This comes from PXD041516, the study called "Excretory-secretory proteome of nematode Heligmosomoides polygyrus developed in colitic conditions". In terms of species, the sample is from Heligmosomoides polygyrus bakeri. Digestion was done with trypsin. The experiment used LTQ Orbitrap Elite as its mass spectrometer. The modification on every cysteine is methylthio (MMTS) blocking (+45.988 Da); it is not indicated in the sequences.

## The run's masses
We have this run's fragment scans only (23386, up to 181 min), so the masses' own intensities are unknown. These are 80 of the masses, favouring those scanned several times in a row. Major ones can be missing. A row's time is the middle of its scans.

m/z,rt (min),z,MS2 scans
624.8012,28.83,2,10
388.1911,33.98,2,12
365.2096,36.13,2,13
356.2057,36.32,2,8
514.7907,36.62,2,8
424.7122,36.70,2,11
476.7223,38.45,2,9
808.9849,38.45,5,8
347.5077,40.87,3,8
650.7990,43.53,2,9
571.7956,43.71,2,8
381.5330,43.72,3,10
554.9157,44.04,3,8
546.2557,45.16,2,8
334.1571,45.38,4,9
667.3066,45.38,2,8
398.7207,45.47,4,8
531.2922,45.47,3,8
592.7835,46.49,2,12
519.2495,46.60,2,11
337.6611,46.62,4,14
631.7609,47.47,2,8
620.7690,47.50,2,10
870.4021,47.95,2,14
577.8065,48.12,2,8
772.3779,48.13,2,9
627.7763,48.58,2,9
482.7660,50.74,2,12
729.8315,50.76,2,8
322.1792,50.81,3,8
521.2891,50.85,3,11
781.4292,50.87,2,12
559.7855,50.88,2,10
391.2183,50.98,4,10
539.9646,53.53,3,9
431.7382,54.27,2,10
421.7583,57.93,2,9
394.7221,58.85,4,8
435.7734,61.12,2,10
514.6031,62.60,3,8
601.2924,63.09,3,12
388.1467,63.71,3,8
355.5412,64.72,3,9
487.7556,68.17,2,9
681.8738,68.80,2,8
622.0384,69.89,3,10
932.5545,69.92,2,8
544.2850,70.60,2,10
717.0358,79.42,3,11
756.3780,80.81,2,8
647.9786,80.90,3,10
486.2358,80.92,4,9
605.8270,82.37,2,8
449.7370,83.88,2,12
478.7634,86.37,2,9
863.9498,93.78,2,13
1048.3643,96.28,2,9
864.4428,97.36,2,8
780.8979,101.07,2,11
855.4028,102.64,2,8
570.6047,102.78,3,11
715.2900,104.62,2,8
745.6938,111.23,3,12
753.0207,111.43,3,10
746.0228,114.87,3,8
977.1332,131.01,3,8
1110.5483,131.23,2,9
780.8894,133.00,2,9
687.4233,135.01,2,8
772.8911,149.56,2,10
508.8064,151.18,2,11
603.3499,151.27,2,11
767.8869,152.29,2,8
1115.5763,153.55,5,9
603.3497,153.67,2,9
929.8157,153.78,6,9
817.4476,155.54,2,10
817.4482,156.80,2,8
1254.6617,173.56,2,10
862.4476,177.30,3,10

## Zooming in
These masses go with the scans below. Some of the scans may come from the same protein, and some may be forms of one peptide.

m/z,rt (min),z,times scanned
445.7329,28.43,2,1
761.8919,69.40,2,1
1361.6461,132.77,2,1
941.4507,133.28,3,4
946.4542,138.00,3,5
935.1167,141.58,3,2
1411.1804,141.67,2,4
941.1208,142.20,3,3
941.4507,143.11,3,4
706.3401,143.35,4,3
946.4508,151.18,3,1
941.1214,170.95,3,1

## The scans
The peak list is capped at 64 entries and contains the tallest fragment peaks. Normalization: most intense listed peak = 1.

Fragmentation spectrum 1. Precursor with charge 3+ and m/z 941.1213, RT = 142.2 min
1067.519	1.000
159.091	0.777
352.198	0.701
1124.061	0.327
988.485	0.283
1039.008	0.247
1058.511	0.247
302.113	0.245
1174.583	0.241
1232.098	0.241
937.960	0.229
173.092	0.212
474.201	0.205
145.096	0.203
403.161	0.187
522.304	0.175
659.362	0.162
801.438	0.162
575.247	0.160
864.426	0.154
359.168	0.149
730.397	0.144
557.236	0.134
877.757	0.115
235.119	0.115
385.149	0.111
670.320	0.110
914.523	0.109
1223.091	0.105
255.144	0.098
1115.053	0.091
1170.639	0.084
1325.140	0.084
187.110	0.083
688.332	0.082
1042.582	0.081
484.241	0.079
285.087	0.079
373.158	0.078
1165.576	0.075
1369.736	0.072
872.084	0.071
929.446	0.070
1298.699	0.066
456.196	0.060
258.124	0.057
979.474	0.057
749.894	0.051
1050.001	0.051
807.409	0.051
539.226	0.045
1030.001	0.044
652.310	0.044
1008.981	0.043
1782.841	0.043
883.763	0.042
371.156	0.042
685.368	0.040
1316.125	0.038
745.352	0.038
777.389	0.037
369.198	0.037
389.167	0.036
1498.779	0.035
Top candidate: TAWDTLGTTFNDEAQQQLAAHGLPHV (very strong, 99%)
From: GLOBIN domain-containing protein (HPBE_LOCUS3712, A0A183FC19)
Marked peaks: a2 (145.096); immonium W (159.091); b2 (173.092); internal-PH (235.119); y2 (255.144); internal-AW (258.124); internal-WD (302.113); y3 (352.198); b3 (359.168); internal-WDT-H2O (385.149); internal-WDT (403.161); b4 (474.201); y5 (522.304); b5-H2O (557.236); b5 (575.247); y6 (659.362); b6-H2O (670.320); y13²⁺ (685.368); b6 (688.332); y7 (730.397); b7 (745.352); y14²⁺ (749.894); y8 (801.438); y15²⁺ (807.409); y16²⁺ (864.426); y24³⁺ (883.763); y9 (914.523); b9-H2O (929.446); y17²⁺ (937.960); y18-H2O²⁺ (979.474); y18²⁺ (988.485); y19-H2O²⁺ (1030.001); y19²⁺ (1039.008); y10 (1042.582); y20-H2O²⁺ (1058.511); y20²⁺ (1067.519); y21-H2O²⁺ (1115.053); y21²⁺ (1124.061); y22-H2O²⁺ (1165.576); y11 (1170.639); y22²⁺ (1174.583); y23-H2O²⁺ (1223.091); y23²⁺ (1232.098); y12 (1298.699); y24-H2O²⁺ (1316.125); y24²⁺ (1325.140); y13 (1369.736); y14 (1498.779)

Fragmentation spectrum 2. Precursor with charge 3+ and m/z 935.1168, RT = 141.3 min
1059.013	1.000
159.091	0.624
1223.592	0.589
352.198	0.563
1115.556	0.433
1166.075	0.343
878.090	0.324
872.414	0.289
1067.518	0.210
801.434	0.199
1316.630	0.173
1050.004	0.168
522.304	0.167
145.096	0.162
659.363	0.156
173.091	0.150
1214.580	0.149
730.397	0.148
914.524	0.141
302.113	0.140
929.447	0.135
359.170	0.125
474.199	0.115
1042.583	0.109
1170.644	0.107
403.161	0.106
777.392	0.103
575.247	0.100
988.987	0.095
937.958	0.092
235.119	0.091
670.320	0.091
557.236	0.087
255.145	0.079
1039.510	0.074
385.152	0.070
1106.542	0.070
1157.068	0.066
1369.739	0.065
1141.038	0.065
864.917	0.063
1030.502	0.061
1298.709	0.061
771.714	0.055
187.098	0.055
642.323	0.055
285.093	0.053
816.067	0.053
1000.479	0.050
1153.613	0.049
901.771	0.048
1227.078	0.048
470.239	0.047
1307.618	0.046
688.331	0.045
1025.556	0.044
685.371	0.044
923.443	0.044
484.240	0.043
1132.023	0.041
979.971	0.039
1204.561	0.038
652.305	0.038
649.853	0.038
Top candidate: TAWDTLGT[Dehydrated]TFNDEAQQQLAAHGLPHV (very weak, 35%); TAWDTLGTT[Dehydrated]FNDEAQQQLAAHGLPHV (very weak, 35%); TAWDT[Dehydrated]LGTTFNDEAQQQLAAHGLPHV (very weak, 5%)
Positional isomers that this scan does not fully resolve.
From: GLOBIN domain-containing protein (HPBE_LOCUS3712, A0A183FC19), if the peptide is right
Marked peaks (first sequence): a2 (145.096); immonium W (159.091); b2 (173.091); internal-PH (235.119); y2 (255.145); internal-WD (302.113); y3 (352.198); b3 (359.170); internal-WDT-H2O (385.152); internal-WDT (403.161); b4 (474.199); y5 (522.304); b5-H2O (557.236); b5 (575.247); y12²⁺ (649.853); y6 (659.363); b6-H2O (670.320); y13²⁺ (685.371); b6 (688.331); y7 (730.397); y8 (801.434); y9 (914.524); b9 (929.447); y17²⁺ (937.958); y18-NH3²⁺ (979.971); y10-NH3 (1025.556); y10 (1042.583); y20-NH3²⁺ (1050.004); y21-NH3²⁺ (1106.542); y11-NH3 (1153.613); y22-NH3²⁺ (1157.068); y11 (1170.644); y23-NH3²⁺ (1214.580); y12 (1298.709); y24-NH3²⁺ (1307.618); y13 (1369.739)

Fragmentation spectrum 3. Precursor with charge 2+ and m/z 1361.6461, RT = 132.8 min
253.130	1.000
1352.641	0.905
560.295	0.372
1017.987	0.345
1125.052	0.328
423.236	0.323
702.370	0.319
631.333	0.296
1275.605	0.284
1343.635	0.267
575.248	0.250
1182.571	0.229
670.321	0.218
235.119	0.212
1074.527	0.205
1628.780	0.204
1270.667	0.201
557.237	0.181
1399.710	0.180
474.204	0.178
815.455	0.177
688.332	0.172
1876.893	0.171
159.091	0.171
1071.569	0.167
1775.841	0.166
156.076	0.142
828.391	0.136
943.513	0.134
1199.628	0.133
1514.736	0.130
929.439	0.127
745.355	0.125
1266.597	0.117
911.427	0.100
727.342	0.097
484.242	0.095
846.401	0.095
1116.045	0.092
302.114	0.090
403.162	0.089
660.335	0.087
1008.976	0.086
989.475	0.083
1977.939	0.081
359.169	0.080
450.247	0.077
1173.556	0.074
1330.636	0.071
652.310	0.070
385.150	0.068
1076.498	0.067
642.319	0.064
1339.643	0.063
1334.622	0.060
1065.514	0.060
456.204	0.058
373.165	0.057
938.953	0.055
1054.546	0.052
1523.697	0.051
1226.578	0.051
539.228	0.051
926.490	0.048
Compared with scan 1, this peptide measures about 99.06 Da lighter. Recurring here: that scan's b3, b4, b5, b6 and b7. Shifted by that mass: that scan's y2 to 156.076 (y1 here), y3 to 253.130 (y2 here), y5 to 423.236 (y4 here), y6 to 560.295 (y5 here), y7 to 631.333 (y6 here).
Top candidate: TAWDTLGTTFNDEAQQQLAAHGLPH (very strong, 99%)
From: GLOBIN domain-containing protein (HPBE_LOCUS3712, A0A183FC19)
Marked peaks: y1 (156.076); immonium W (159.091); y2-H2O (235.119); y2 (253.130); internal-WD (302.114); b3 (359.169); internal-WDT-H2O (385.150); internal-WDT (403.162); y4 (423.236); b4 (474.204); b5-H2O (557.237); y5 (560.295); b5 (575.248); y6 (631.333); a6 (660.335); b6-H2O (670.321); b6 (688.332); y7 (702.370); b7-H2O (727.342); b7 (745.355); y8 (815.455); b8-H2O (828.391); b8 (846.401); y9-NH3 (926.490); b9-H2O (929.439); y17²⁺ (938.953); y9 (943.513); y18²⁺ (989.475); y19-H2O²⁺ (1008.976); y19²⁺ (1017.987); y10-NH3 (1054.546); y20-H2O²⁺ (1065.514); y10 (1071.569); y20²⁺ (1074.527); b10-H2O (1076.498); y21-H2O²⁺ (1116.045); y21²⁺ (1125.052); y22-H2O²⁺ (1173.556); y22²⁺ (1182.571); y11 (1199.628); b23-H2O²⁺ (1226.578); y23-H2O²⁺ (1266.597); y12 (1270.667); y23²⁺ (1275.605); precursor-H2O²⁺ (1352.641); y13 (1399.710); y14 (1514.736); y15 (1628.780); y16 (1775.841); y17 (1876.893); y18 (1977.939)

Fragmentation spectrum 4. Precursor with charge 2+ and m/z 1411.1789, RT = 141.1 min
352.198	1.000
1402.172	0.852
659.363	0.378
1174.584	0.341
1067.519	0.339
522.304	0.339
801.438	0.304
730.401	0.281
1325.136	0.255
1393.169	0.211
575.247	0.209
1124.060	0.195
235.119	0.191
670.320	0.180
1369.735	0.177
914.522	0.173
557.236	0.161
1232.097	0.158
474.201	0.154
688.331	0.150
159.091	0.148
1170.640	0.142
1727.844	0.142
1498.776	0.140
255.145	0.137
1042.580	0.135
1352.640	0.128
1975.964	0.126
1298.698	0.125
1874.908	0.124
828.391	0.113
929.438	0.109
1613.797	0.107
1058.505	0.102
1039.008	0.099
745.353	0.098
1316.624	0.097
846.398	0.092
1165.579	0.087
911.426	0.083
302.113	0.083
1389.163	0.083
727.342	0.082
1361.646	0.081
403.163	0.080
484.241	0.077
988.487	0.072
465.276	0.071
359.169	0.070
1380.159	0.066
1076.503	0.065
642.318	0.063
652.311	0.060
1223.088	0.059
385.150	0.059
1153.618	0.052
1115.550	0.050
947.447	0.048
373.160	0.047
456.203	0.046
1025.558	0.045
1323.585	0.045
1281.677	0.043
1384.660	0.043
The same neutral mass as scan 1, at another charge. Recurring here: scan 1's y14, y18²⁺, y19²⁺, y20²⁺, y21²⁺, y22²⁺, y23²⁺ and y24²⁺.
Top candidate: TAWDTLGTTFNDEAQQQLAAHGLPHV (very strong, 99%)
From: GLOBIN domain-containing protein (HPBE_LOCUS3712, A0A183FC19)
Marked peaks: immonium W (159.091); internal-PH (235.119); y2 (255.145); internal-WD (302.113); y3 (352.198); b3 (359.169); internal-WDT-H2O (385.150); internal-WDT (403.163); b4 (474.201); y5 (522.304); b5-H2O (557.236); b5 (575.247); y6 (659.363); b6-H2O (670.320); b6 (688.331); b7-H2O (727.342); y7 (730.401); b7 (745.353); y8 (801.438); b8-H2O (828.391); b8 (846.398); y9 (914.522); b9-H2O (929.438); b9 (947.447); y18²⁺ (988.487); y10-NH3 (1025.558); y19²⁺ (1039.008); y10 (1042.580); y20-H2O²⁺ (1058.505); y20²⁺ (1067.519); b10-H2O (1076.503); y21-NH3²⁺ (1115.550); y21²⁺ (1124.060); y11-NH3 (1153.618); y22-H2O²⁺ (1165.579); y11 (1170.640); y22²⁺ (1174.584); y23-H2O²⁺ (1223.088); y23²⁺ (1232.097); y12-NH3 (1281.677); y12 (1298.698); y24-NH3²⁺ (1316.624); b12 (1323.585); y24²⁺ (1325.136); b25²⁺ (1352.640); y13 (1369.735); precursor-H2O²⁺ (1402.172); y14 (1498.776); y15 (1613.797); y16 (1727.844); y17 (1874.908); y18 (1975.964)

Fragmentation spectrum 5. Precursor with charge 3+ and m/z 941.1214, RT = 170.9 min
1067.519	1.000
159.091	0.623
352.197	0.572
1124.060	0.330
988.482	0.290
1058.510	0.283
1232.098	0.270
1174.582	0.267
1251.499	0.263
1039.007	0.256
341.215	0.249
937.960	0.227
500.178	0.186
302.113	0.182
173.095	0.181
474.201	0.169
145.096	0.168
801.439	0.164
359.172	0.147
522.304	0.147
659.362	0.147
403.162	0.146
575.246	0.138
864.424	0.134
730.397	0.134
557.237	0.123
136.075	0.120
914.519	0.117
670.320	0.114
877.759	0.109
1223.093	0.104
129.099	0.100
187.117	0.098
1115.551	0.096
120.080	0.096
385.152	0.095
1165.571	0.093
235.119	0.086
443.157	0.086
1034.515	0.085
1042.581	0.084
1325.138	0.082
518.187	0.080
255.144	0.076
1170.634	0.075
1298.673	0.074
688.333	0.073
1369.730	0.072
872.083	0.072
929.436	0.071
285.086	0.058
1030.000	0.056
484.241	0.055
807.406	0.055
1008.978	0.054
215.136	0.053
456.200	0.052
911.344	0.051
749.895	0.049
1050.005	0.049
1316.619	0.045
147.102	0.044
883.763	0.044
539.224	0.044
Same precursor as scan 1, but 29 min later. Shared peaks include scan 1's y18²⁺, y19²⁺, y20²⁺, y21²⁺, y22²⁺, y23²⁺, y24²⁺ and y24³⁺.
Top candidate: TAWDTLGTTFNDEAQQQLAAHGLPHV (very strong, 99%)
From: GLOBIN domain-containing protein (HPBE_LOCUS3712, A0A183FC19)
Marked peaks: immonium F (120.080); a2 (145.096); immonium W (159.091); internal-PH (235.119); y2 (255.144); internal-WD (302.113); y3 (352.197); b3 (359.172); internal-WDT-H2O (385.152); internal-WDT (403.162); b4 (474.201); y5 (522.304); b5-H2O (557.237); b5 (575.246); y6 (659.362); b6-H2O (670.320); b6 (688.333); y7 (730.397); y14²⁺ (749.895); y8 (801.439); y15²⁺ (807.406); y16²⁺ (864.424); y24³⁺ (883.763); y9 (914.519); b9-H2O (929.436); y17²⁺ (937.960); y18²⁺ (988.482); y19-H2O²⁺ (1030.000); y19²⁺ (1039.007); y10 (1042.581); y20-H2O²⁺ (1058.510); y20²⁺ (1067.519); y21-NH3²⁺ (1115.551); y21²⁺ (1124.060); y22-H2O²⁺ (1165.571); y11 (1170.634); y22²⁺ (1174.582); y23-H2O²⁺ (1223.093); y23²⁺ (1232.098); y24-NH3²⁺ (1316.619); y24²⁺ (1325.138); y13 (1369.730)

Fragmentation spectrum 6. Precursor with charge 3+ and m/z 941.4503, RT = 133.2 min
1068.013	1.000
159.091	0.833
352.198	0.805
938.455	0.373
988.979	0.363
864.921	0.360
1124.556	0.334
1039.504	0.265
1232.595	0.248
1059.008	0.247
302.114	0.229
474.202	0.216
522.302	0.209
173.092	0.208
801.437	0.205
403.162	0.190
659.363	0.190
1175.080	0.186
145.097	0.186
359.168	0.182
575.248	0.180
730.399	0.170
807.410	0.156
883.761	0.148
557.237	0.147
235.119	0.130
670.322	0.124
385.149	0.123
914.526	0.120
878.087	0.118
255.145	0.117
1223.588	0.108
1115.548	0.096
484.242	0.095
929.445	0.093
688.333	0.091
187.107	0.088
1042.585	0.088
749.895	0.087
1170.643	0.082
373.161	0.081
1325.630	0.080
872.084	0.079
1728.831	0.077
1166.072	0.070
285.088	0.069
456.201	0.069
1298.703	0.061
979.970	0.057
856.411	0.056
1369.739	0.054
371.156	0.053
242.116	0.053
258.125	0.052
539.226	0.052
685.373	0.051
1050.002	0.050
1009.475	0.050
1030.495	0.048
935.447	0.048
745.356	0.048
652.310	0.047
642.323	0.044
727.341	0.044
Against scan 4, the neutral mass is about 0.99 Da heavier. Shared peaks include scan 4's y6, y7, y8, y9, y10, y11, y12 and y13. Moved by the same mass, divided by the ion's charge: scan 4's y16 to 1728.831, y18²⁺ to 988.979, y19²⁺ to 1039.504, y20²⁺ to 1068.013, y21²⁺ to 1124.556.
Top candidate: TAWDTLGTTFN[Deamidated]DEAQQQLAAHGLPHV (very strong, 98%)
From: GLOBIN domain-containing protein (HPBE_LOCUS3712, A0A183FC19)
Marked peaks: a2 (145.097); immonium W (159.091); b2 (173.092); internal-PH (235.119); y2 (255.145); internal-AW (258.125); internal-WD (302.114); y3 (352.198); b3 (359.168); internal-WDT-H2O (385.149); internal-WDT (403.162); b4 (474.202); y5 (522.302); b5-H2O (557.237); b5 (575.248); y6 (659.363); b6-H2O (670.322); y13²⁺ (685.373); b6 (688.333); b7-H2O (727.341); y7 (730.399); b7 (745.356); y14²⁺ (749.895); y8 (801.437); y15²⁺ (807.410); y16-NH3²⁺ (856.411); y16²⁺ (864.921); y9 (914.526); b9-H2O (929.445); precursor-H2O³⁺ (935.447); y17²⁺ (938.455); y18-H2O²⁺ (979.970); y18²⁺ (988.979); y19-H2O²⁺ (1030.495); y19²⁺ (1039.504); y10 (1042.585); y20-H2O²⁺ (1059.008); y20²⁺ (1068.013); y21-H2O²⁺ (1115.548); y21²⁺ (1124.556); y22-H2O²⁺ (1166.072); y11 (1170.643); y22²⁺ (1175.080); y23-H2O²⁺ (1223.588); y23²⁺ (1232.595); y12 (1298.703); y24²⁺ (1325.630); y13 (1369.739); y16 (1728.831)

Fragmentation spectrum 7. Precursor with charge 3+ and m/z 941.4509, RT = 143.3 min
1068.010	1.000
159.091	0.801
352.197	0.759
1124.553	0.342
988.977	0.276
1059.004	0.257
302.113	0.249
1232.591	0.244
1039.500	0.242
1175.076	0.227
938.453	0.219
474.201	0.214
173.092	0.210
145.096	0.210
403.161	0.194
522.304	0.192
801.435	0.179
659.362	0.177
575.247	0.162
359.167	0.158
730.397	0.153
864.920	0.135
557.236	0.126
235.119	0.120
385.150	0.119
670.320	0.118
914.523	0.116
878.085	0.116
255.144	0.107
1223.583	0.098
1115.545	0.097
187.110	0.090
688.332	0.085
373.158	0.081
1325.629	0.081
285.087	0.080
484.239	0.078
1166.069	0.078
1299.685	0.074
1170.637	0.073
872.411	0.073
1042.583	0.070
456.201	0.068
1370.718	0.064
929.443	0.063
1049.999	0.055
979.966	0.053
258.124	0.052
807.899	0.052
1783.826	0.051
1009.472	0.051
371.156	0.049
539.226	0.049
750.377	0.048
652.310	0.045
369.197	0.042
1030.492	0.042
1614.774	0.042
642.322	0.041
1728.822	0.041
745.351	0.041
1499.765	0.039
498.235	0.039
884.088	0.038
The same precursor as scan 6, but 10 min later. A modification may sit on another residue here, which would move the fragments between the two sites. Shared peaks include scan 6's y17²⁺, y18²⁺, y19²⁺, y20²⁺, y21²⁺, y22²⁺, y23²⁺ and y24²⁺.
Top candidate: TAWDTLGTTFNDEAQ[Deamidated]QQLAAHGLPHV (strong, 95%)
From: GLOBIN domain-containing protein (HPBE_LOCUS3712, A0A183FC19)
Marked peaks: a2 (145.096); immonium W (159.091); b2 (173.092); internal-PH (235.119); y2 (255.144); internal-AW (258.124); internal-WD (302.113); y3 (352.197); b3 (359.167); internal-WDT-H2O (385.150); internal-WDT (403.161); b4 (474.201); y5 (522.304); b5-H2O (557.236); b5 (575.247); y6 (659.362); b6-H2O (670.320); b6 (688.332); y7 (730.397); b7 (745.351); y14²⁺ (750.377); y8 (801.435); y15²⁺ (807.899); y16²⁺ (864.920); y24³⁺ (884.088); y9 (914.523); b9-H2O (929.443); y17²⁺ (938.453); y18-H2O²⁺ (979.966); y18²⁺ (988.977); y19-H2O²⁺ (1030.492); y19²⁺ (1039.500); y10 (1042.583); y20-H2O²⁺ (1059.004); y20²⁺ (1068.010); y21-H2O²⁺ (1115.545); y21²⁺ (1124.553); y22-H2O²⁺ (1166.069); y11 (1170.637); y22²⁺ (1175.076); y23-H2O²⁺ (1223.583); y23²⁺ (1232.591); y12 (1299.685); y24²⁺ (1325.629); y13 (1370.718); y14 (1499.765); y15 (1614.774); y16 (1728.822)

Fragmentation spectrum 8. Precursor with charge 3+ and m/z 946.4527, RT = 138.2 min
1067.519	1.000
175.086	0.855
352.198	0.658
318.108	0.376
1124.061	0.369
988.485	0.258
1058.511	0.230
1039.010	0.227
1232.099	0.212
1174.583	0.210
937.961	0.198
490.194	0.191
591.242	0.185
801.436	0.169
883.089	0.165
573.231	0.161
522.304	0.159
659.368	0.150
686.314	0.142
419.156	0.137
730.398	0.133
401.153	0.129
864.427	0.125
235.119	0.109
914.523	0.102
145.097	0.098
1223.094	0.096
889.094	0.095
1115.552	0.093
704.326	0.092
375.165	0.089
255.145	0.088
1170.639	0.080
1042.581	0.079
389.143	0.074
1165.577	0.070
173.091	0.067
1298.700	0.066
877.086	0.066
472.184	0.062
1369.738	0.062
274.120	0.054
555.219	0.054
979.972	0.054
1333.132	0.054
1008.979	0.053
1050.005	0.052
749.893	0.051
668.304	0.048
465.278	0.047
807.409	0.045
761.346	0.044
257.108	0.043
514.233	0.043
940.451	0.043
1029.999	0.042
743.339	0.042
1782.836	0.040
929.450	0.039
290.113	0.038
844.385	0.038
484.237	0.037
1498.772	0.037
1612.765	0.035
Against scan 4, this peptide measures about 15.99 Da heavier. The peaks in common include scan 4's y13, y14, y18²⁺, y19²⁺, y20²⁺, y21²⁺, y22²⁺ and y23²⁺. Shifted by that mass: that scan's b3 to 375.165, b4 to 490.194, b5 to 591.242, b6 to 704.326, b7 to 761.346.
Top candidate: TAW[Oxidation]DTLGTTFNDEAQQQLAAHGLPHV (strong, 90%)
From: GLOBIN domain-containing protein (HPBE_LOCUS3712, A0A183FC19)
Marked peaks: a2 (145.097); b2 (173.091); internal-PH (235.119); y2 (255.145); internal-AW[Oxidation] (274.120); internal-W[Oxidation]D-CO (290.113); internal-W[Oxidation]D (318.108); y3 (352.198); b3 (375.165); internal-AW[Oxidation]D (389.143); internal-W[Oxidation]DT (419.156); y4 (465.278); b4-H2O (472.184); b4 (490.194); y5 (522.304); b5-H2O (573.231); b5 (591.242); y6 (659.368); b6-H2O (686.314); b6 (704.326); y7 (730.398); b7-H2O (743.339); y14²⁺ (749.893); b7 (761.346); y8 (801.436); y15²⁺ (807.409); b8-H2O (844.385); y16²⁺ (864.427); y24³⁺ (889.094); y9 (914.523); y17-NH3²⁺ (929.450); y17²⁺ (937.961); precursor-H2O³⁺ (940.451); y18-NH3²⁺ (979.972); y18²⁺ (988.485); y19-H2O²⁺ (1029.999); y19²⁺ (1039.010); y10 (1042.581); y20-H2O²⁺ (1058.511); y20²⁺ (1067.519); y21-NH3²⁺ (1115.552); y21²⁺ (1124.061); y22-H2O²⁺ (1165.577); y11 (1170.639); y22²⁺ (1174.583); y23-H2O²⁺ (1223.094); y23²⁺ (1232.099); y12 (1298.700); y24²⁺ (1333.132); y13 (1369.738); y14 (1498.772)

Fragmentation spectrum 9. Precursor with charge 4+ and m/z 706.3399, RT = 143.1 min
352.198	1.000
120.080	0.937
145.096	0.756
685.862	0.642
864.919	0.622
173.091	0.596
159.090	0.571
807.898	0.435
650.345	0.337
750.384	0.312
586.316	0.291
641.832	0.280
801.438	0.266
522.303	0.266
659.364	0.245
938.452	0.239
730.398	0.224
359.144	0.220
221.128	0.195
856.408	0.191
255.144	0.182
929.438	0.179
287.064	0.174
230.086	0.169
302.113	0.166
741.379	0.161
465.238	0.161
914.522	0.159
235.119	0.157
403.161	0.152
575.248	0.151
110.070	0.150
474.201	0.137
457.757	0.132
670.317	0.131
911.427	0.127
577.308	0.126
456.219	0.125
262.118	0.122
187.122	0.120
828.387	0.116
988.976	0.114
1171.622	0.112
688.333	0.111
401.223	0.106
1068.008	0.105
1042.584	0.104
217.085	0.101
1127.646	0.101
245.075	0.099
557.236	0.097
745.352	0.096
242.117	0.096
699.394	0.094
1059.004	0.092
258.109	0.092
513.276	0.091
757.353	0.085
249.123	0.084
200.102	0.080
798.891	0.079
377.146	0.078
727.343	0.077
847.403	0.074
The same neutral mass as scan 7, in a different charge state and at about the same time. A modification may sit on another residue here, which would move the fragments between the two sites. The peaks in common include scan 7's y9, y10, y14²⁺, y15²⁺, y16²⁺, y17²⁺, y18²⁺ and y20²⁺.
Top candidate: TAWDTLGTTFNDEAQQ[Deamidated]QLAAHGLPHV (strong, 90%); TAWDTLGTTFNDEAQQQ[Deamidated]LAAHGLPHV (very weak, 10%)
Positional isomers that this scan does not fully resolve.
From: GLOBIN domain-containing protein (HPBE_LOCUS3712, A0A183FC19)
Marked peaks (first sequence): immonium H (110.070); immonium F (120.080); a2 (145.096); immonium W (159.090); b2 (173.091); internal-AQ (200.102); internal-TF-CO (221.128); internal-PH (235.119); internal-DE (245.075); internal-TF (249.123); y2 (255.144); internal-QQ[Deamidated] (258.109); internal-FN (262.118); internal-WD (302.113); y3 (352.198); internal-FND (377.146); y8²⁺ (401.223); internal-WDT (403.161); b4 (474.201); y10-NH3²⁺ (513.276); y5 (522.303); b5-H2O (557.236); b5 (575.248); y11²⁺ (586.316); y12-NH3²⁺ (641.832); y12²⁺ (650.345); y6 (659.364); b6-H2O (670.317); y13²⁺ (685.862); b6 (688.333); b7-H2O (727.343); y7 (730.398); y14-H2O²⁺ (741.379); b7 (745.352); y14²⁺ (750.384); y15-H2O²⁺ (798.891); y8 (801.438); y15²⁺ (807.898); b8-H2O (828.387); y16-NH3²⁺ (856.408); y16²⁺ (864.919); y9 (914.522); b9-H2O (929.438); y17²⁺ (938.452); y18²⁺ (988.976); y10 (1042.584); y20-H2O²⁺ (1059.004); y20²⁺ (1068.008); y11 (1171.622)

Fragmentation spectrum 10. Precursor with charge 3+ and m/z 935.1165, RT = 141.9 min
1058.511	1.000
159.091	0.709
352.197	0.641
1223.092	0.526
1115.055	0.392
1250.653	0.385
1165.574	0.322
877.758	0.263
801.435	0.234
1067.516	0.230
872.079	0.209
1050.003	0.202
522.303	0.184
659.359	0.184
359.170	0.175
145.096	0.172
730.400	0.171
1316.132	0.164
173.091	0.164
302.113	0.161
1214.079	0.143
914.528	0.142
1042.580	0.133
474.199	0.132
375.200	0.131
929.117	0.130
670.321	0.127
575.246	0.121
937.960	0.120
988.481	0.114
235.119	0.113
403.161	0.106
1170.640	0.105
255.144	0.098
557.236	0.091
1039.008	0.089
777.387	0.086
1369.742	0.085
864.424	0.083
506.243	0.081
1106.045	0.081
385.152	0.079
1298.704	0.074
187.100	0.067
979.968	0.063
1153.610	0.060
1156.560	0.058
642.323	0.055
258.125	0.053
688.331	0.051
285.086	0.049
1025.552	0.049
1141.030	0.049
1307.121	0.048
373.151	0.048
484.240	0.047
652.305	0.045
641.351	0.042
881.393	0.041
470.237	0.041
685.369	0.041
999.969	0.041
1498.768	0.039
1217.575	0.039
Top candidate: no peptide assigned

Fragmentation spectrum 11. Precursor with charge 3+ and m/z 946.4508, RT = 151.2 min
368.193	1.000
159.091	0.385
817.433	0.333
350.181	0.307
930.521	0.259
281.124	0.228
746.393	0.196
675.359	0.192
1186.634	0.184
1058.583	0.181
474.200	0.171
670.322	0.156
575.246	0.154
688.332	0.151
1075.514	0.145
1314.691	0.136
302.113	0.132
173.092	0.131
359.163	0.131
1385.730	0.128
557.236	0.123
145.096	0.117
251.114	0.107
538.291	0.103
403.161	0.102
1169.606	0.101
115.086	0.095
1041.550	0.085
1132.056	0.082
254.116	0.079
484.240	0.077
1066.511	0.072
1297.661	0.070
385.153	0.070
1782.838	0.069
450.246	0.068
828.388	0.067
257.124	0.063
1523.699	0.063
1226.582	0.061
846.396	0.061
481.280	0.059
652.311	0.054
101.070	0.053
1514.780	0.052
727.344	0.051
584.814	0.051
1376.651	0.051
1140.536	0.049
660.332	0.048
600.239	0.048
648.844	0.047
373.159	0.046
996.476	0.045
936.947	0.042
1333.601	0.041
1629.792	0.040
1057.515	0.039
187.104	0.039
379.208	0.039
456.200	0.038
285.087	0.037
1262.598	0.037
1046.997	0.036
Relative to scan 4, this peptide measures about 15.99 Da heavier. The peaks in common include scan 4's b4, b5, b6 and b8. Shifted by that mass: scan 4's y3 to 368.193, y5 to 538.291, y6 to 675.359, y7 to 746.393, y8 to 817.433.
Top candidate: TAWDTLGTTFNDEAQQQLAAHGLP[Oxidation]HV (weak, 60%); TAWDTLGTTFNDEAQQQLAAHGLPH[Oxidation]V (very weak, 10%)
Positional isomers that this scan does not fully resolve.
From: GLOBIN domain-containing protein (HPBE_LOCUS3712, A0A183FC19), if the peptide is right
Marked peaks (first sequence): immonium Q (101.070); a2 (145.096); immonium W (159.091); b2 (173.092); internal-P[Oxidation]H (251.114); internal-QQ (257.124); internal-WD (302.113); y3-H2O (350.181); y3 (368.193); internal-AHGL (379.208); internal-WDT-H2O (385.153); internal-WDT (403.161); b4 (474.200); y4 (481.280); y5 (538.291); b5-H2O (557.236); b5 (575.246); a6 (660.332); b6-H2O (670.322); y6 (675.359); b6 (688.332); b7-H2O (727.344); y7 (746.393); y8 (817.433); b8-H2O (828.388); b8 (846.396); y9 (930.521); y17-H2O²⁺ (936.947); y18²⁺ (996.476); y10-NH3 (1041.550); y19²⁺ (1046.997); y10 (1058.583); y20-H2O²⁺ (1066.511); y20²⁺ (1075.514); y21²⁺ (1132.056); y11-NH3 (1169.606); y11 (1186.634); b23-H2O²⁺ (1226.582); y12-NH3 (1297.661); y12 (1314.691); y13 (1385.730); y14 (1514.780); y15 (1629.792)

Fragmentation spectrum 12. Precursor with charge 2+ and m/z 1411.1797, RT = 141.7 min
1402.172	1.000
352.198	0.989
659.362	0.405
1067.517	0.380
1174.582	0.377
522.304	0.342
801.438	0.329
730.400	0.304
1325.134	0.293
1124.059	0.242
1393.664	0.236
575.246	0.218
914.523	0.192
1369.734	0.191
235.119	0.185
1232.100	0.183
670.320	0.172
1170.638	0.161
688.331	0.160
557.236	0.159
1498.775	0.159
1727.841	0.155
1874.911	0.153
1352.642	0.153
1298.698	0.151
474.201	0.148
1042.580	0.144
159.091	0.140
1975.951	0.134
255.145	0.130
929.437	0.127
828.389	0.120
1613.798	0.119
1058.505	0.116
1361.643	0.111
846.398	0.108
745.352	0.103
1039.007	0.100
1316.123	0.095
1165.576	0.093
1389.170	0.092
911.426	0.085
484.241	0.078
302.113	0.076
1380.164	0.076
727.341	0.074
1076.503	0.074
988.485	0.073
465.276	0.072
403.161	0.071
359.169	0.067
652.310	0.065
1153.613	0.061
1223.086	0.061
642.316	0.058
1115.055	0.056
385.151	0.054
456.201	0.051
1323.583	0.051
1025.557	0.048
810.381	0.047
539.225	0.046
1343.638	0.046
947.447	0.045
Same precursor as scan 4. Shared peaks include that scan's y18, y18²⁺, y19²⁺, y20²⁺, y21²⁺, y22²⁺, y23²⁺ and y24²⁺.
Top candidate: TAWDTLGTTFNDEAQQQLAAHGLPHV (very strong, 99%)
From: GLOBIN domain-containing protein (HPBE_LOCUS3712, A0A183FC19)
Marked peaks: immonium W (159.091); internal-PH (235.119); y2 (255.145); internal-WD (302.113); y3 (352.198); b3 (359.169); internal-WDT-H2O (385.151); internal-WDT (403.161); b4 (474.201); y5 (522.304); b5-H2O (557.236); b5 (575.246); y6 (659.362); b6-H2O (670.320); b6 (688.331); b7-H2O (727.341); y7 (730.400); b7 (745.352); y8 (801.438); b8-H2O (828.389); b8 (846.398); y9 (914.523); b9-H2O (929.437); b9 (947.447); y18²⁺ (988.485); y10-NH3 (1025.557); y19²⁺ (1039.007); y10 (1042.580); y20-H2O²⁺ (1058.505); y20²⁺ (1067.517); b10-H2O (1076.503); y21-H2O²⁺ (1115.055); y21²⁺ (1124.059); y11-NH3 (1153.613); y22-H2O²⁺ (1165.576); y11 (1170.638); y22²⁺ (1174.582); y23-H2O²⁺ (1223.086); y23²⁺ (1232.100); y12 (1298.698); y24-H2O²⁺ (1316.123); b12 (1323.583); y24²⁺ (1325.134); b25-H2O²⁺ (1343.638); b25²⁺ (1352.642); y13 (1369.734); precursor-H2O²⁺ (1402.172); y14 (1498.775); y15 (1613.798); y16 (1727.841); y17 (1874.911); y18 (1975.951)

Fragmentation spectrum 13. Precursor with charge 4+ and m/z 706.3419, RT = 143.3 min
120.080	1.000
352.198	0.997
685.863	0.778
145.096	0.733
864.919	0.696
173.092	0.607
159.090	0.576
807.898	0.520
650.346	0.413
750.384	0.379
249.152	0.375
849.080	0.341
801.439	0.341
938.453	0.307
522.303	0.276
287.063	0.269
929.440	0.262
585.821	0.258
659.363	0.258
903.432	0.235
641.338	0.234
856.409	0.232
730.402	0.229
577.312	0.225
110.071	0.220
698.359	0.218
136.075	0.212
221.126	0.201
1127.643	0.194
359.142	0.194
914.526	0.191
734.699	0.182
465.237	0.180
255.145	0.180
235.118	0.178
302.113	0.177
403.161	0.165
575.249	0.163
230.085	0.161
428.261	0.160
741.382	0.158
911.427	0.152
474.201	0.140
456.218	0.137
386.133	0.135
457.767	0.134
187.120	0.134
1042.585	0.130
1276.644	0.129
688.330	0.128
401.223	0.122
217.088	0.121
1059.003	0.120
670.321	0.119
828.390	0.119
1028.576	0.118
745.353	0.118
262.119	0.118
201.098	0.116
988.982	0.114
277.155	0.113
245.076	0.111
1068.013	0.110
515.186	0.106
The same neutral mass as scan 7, in a different charge state and at about the same time. Recurring here: scan 7's y9, y10, y14²⁺, y15²⁺, y16²⁺, y17²⁺, y18²⁺ and y20²⁺.
Top candidate: TAWDTLGTTFNDEAQ[Deamidated]QQLAAHGLPHV (strong, 85%); TAWDTLGTTFNDEAQQ[Deamidated]QLAAHGLPHV (very weak, 10%)
Positional isomers that this scan does not fully resolve.
From: GLOBIN domain-containing protein (HPBE_LOCUS3712, A0A183FC19)
Marked peaks (first sequence): immonium H (110.071); immonium F (120.080); a2 (145.096); immonium W (159.090); b2 (173.092); internal-PH (235.118); internal-DE (245.076); y2 (255.145); internal-FN (262.119); internal-WD (302.113); y3 (352.198); y8²⁺ (401.223); internal-WDT (403.161); y9²⁺ (457.767); b4 (474.201); y5 (522.303); b5 (575.249); y11-NH3²⁺ (577.312); y11²⁺ (585.821); y12²⁺ (650.346); y6 (659.363); b6-H2O (670.321); y13²⁺ (685.863); b6 (688.330); y7 (730.402); y14-H2O²⁺ (741.382); b7 (745.353); y14²⁺ (750.384); y8 (801.439); y15²⁺ (807.898); b8-H2O (828.390); y16-NH3²⁺ (856.409); y16²⁺ (864.919); y9 (914.526); b9-H2O (929.440); y17²⁺ (938.453); y18²⁺ (988.982); y10 (1042.585); y20-H2O²⁺ (1059.003); y20²⁺ (1068.013)

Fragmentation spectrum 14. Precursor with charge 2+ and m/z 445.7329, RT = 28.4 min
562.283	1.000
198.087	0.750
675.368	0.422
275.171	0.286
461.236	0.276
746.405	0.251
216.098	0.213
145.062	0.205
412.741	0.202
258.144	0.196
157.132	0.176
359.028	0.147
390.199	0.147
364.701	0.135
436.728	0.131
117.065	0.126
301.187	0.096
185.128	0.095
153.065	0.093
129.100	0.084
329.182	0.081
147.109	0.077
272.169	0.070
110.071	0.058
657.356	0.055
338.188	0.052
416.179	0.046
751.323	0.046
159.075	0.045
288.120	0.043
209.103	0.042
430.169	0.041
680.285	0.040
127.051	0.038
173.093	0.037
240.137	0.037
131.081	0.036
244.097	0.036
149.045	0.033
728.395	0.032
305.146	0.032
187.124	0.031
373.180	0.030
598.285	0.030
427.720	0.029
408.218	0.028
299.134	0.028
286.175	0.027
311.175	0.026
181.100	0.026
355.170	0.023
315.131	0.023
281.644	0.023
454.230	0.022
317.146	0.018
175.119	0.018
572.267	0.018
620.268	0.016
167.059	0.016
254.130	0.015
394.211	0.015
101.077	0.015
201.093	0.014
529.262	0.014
Top candidate: GSALTADQK (very strong, 99%)
From: GLOBIN domain-containing protein (HPBE_LOCUS3712, A0A183FC19)
Marked peaks: a2 (117.065); b2-H2O (127.051); b2 (145.062); internal-AL-CO (157.132); internal-TA (173.093); internal-AL (185.128); b3-H2O (198.087); b3 (216.098); y2-NH3 (258.144); y2 (275.171); y5²⁺ (281.644); internal-ALT (286.175); internal-TAD (288.120); a4 (301.187); b4-H2O (311.175); internal-ADQ (315.131); b4 (329.182); y6²⁺ (338.188); y7-H2O²⁺ (364.701); y3 (390.199); y8-H2O²⁺ (408.218); internal-TADQ (416.179); precursor-H2O²⁺ (436.728); y4 (461.236); y5 (562.283); b7-H2O (598.285); y6-H2O (657.356); y6 (675.368); y7-H2O (728.395); y7 (746.405)

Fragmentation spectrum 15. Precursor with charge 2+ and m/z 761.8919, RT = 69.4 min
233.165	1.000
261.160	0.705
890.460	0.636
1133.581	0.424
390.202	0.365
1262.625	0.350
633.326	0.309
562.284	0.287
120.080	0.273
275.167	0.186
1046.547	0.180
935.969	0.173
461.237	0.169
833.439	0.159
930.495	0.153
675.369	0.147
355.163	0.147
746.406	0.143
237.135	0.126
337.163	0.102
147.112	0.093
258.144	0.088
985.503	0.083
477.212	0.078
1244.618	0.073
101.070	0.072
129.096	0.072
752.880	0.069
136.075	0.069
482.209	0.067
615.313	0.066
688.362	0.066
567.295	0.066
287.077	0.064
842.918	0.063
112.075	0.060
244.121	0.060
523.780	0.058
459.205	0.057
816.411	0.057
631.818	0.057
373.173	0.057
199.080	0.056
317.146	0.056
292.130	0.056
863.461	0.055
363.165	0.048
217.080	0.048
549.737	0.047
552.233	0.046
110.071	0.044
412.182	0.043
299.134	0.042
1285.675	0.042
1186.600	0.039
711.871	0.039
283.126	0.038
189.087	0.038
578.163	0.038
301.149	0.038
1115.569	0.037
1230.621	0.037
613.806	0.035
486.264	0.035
Compared with scan 14, this peptide measures about 632.32 Da heavier. The peaks in common include that scan's y2, y4, y5, y6 and y7.
Top candidate: FLESK[Formyl]GSALTADQK (strong, 90%)
From: GLOBIN domain-containing protein (HPBE_LOCUS3712, A0A183FC19)
Marked peaks: immonium Q (101.070); immonium F (120.080); y1 (147.112); internal-ES-CO (189.087); internal-ES (217.080); a2 (233.165); y2-NH3 (258.144); b2 (261.160); y2 (275.167); internal-SK[Formyl]G (301.149); y3-NH3 (373.173); b3 (390.202); y4 (461.237); y10²⁺ (523.780); y5 (562.284); b11²⁺ (567.295); b5-H2O (615.313); y12²⁺ (631.818); b5 (633.326); y6 (675.369); y13²⁺ (688.362); y7 (746.406); precursor-H2O²⁺ (752.880); y8-NH3 (816.411); y8 (833.439); y9 (890.460); y10 (1046.547); b11-H2O (1115.569); b11 (1133.581); y12-H2O (1244.618); y12 (1262.625)

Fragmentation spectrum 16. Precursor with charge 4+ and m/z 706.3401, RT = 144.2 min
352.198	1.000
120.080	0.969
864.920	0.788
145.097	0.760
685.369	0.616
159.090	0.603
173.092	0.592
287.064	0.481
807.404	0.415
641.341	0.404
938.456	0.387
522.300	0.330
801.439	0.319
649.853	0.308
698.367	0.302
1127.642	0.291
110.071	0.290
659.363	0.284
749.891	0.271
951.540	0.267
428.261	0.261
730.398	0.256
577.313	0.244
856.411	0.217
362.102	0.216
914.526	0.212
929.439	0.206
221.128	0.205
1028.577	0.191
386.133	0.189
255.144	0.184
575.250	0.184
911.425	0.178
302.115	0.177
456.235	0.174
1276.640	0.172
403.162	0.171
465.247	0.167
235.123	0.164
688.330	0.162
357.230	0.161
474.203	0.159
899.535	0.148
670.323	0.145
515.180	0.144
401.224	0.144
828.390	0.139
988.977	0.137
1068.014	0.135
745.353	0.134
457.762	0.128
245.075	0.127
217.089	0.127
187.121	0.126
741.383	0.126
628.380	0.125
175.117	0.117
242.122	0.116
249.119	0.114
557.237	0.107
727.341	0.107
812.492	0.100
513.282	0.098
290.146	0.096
The same neutral mass as scan 7, in a different charge state. A modification may sit on another residue here, which would move the fragments between the two sites. Recurring here: scan 7's y6, y7, y8, y9, y16²⁺, y17²⁺, y18²⁺ and y20²⁺.
Top candidate: TAWDTLGTTFN[Deamidated]DEAQQQLAAHGLPHV (very strong, 99%)
From: GLOBIN domain-containing protein (HPBE_LOCUS3712, A0A183FC19)
Marked peaks: immonium H (110.071); immonium F (120.080); a2 (145.097); immonium W (159.090); b2 (173.092); internal-DE (245.075); y2 (255.144); internal-WD (302.115); y3 (352.198); y8²⁺ (401.224); internal-WDT (403.162); y9²⁺ (457.762); b4 (474.203); y10-NH3²⁺ (513.282); y5 (522.300); b5-H2O (557.237); b5 (575.250); y11-NH3²⁺ (577.313); y12-NH3²⁺ (641.341); y12²⁺ (649.853); y6 (659.363); b6-H2O (670.323); y13²⁺ (685.369); b6 (688.330); b7-H2O (727.341); y7 (730.398); y14-NH3²⁺ (741.383); b7 (745.353); y14²⁺ (749.891); y8 (801.439); y15²⁺ (807.404); b8-H2O (828.390); y16-NH3²⁺ (856.411); y16²⁺ (864.920); y9 (914.526); b9-H2O (929.439); y17²⁺ (938.456); y18²⁺ (988.977); y20²⁺ (1068.014)

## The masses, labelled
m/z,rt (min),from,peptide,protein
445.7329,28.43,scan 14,GSALTADQK,GLOBIN domain-containing protein (A0A183FC19)
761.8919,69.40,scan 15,FLESK[Formyl]GSALTADQK,GLOBIN domain-containing protein (A0A183FC19)
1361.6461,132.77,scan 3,TAWDTLGTTFNDEAQQQLAAHGLPH,GLOBIN domain-containing protein (A0A183FC19)
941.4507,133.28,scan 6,TAWDTLGTTFN[Deamidated]DEAQQQLAAHGLPHV,GLOBIN domain-containing protein (A0A183FC19)
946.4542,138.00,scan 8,TAW[Oxidation]DTLGTTFNDEAQQQLAAHGLPHV,GLOBIN domain-containing protein (A0A183FC19)
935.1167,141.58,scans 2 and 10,TAWDTLGT[Dehydrated]TFNDEAQQQLAAHGLPHV (only a guess),"GLOBIN domain-containing protein (A0A183FC19), if the peptide is right"
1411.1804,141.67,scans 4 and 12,TAWDTLGTTFNDEAQQQLAAHGLPHV,GLOBIN domain-containing protein (A0A183FC19)
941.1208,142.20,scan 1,TAWDTLGTTFNDEAQQQLAAHGLPHV,GLOBIN domain-containing protein (A0A183FC19)
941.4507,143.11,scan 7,TAWDTLGTTFNDEAQ[Deamidated]QQLAAHGLPHV,GLOBIN domain-containing protein (A0A183FC19)
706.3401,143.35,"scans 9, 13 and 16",TAWDTLGTTFN[Deamidated]DEAQQQLAAHGLPHV,GLOBIN domain-containing protein (A0A183FC19)
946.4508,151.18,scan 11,TAWDTLGTTFNDEAQQQLAAHGLP[Oxidation]HV (uncertain),"GLOBIN domain-containing protein (A0A183FC19), if the peptide is right"
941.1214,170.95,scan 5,TAWDTLGTTFNDEAQQQLAAHGLPHV,GLOBIN domain-containing protein (A0A183FC19)

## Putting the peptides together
- Scans 1, 3, 4, 5, 6, 7, 8, 9, 12, 13, 14, 15 and 16: 4 peptides of GLOBIN domain-containing protein (HPBE_LOCUS3712, A0A183FC19). These scans cover residues 119-158 of its 158 residues. Scans 2 and 11 may belong here too.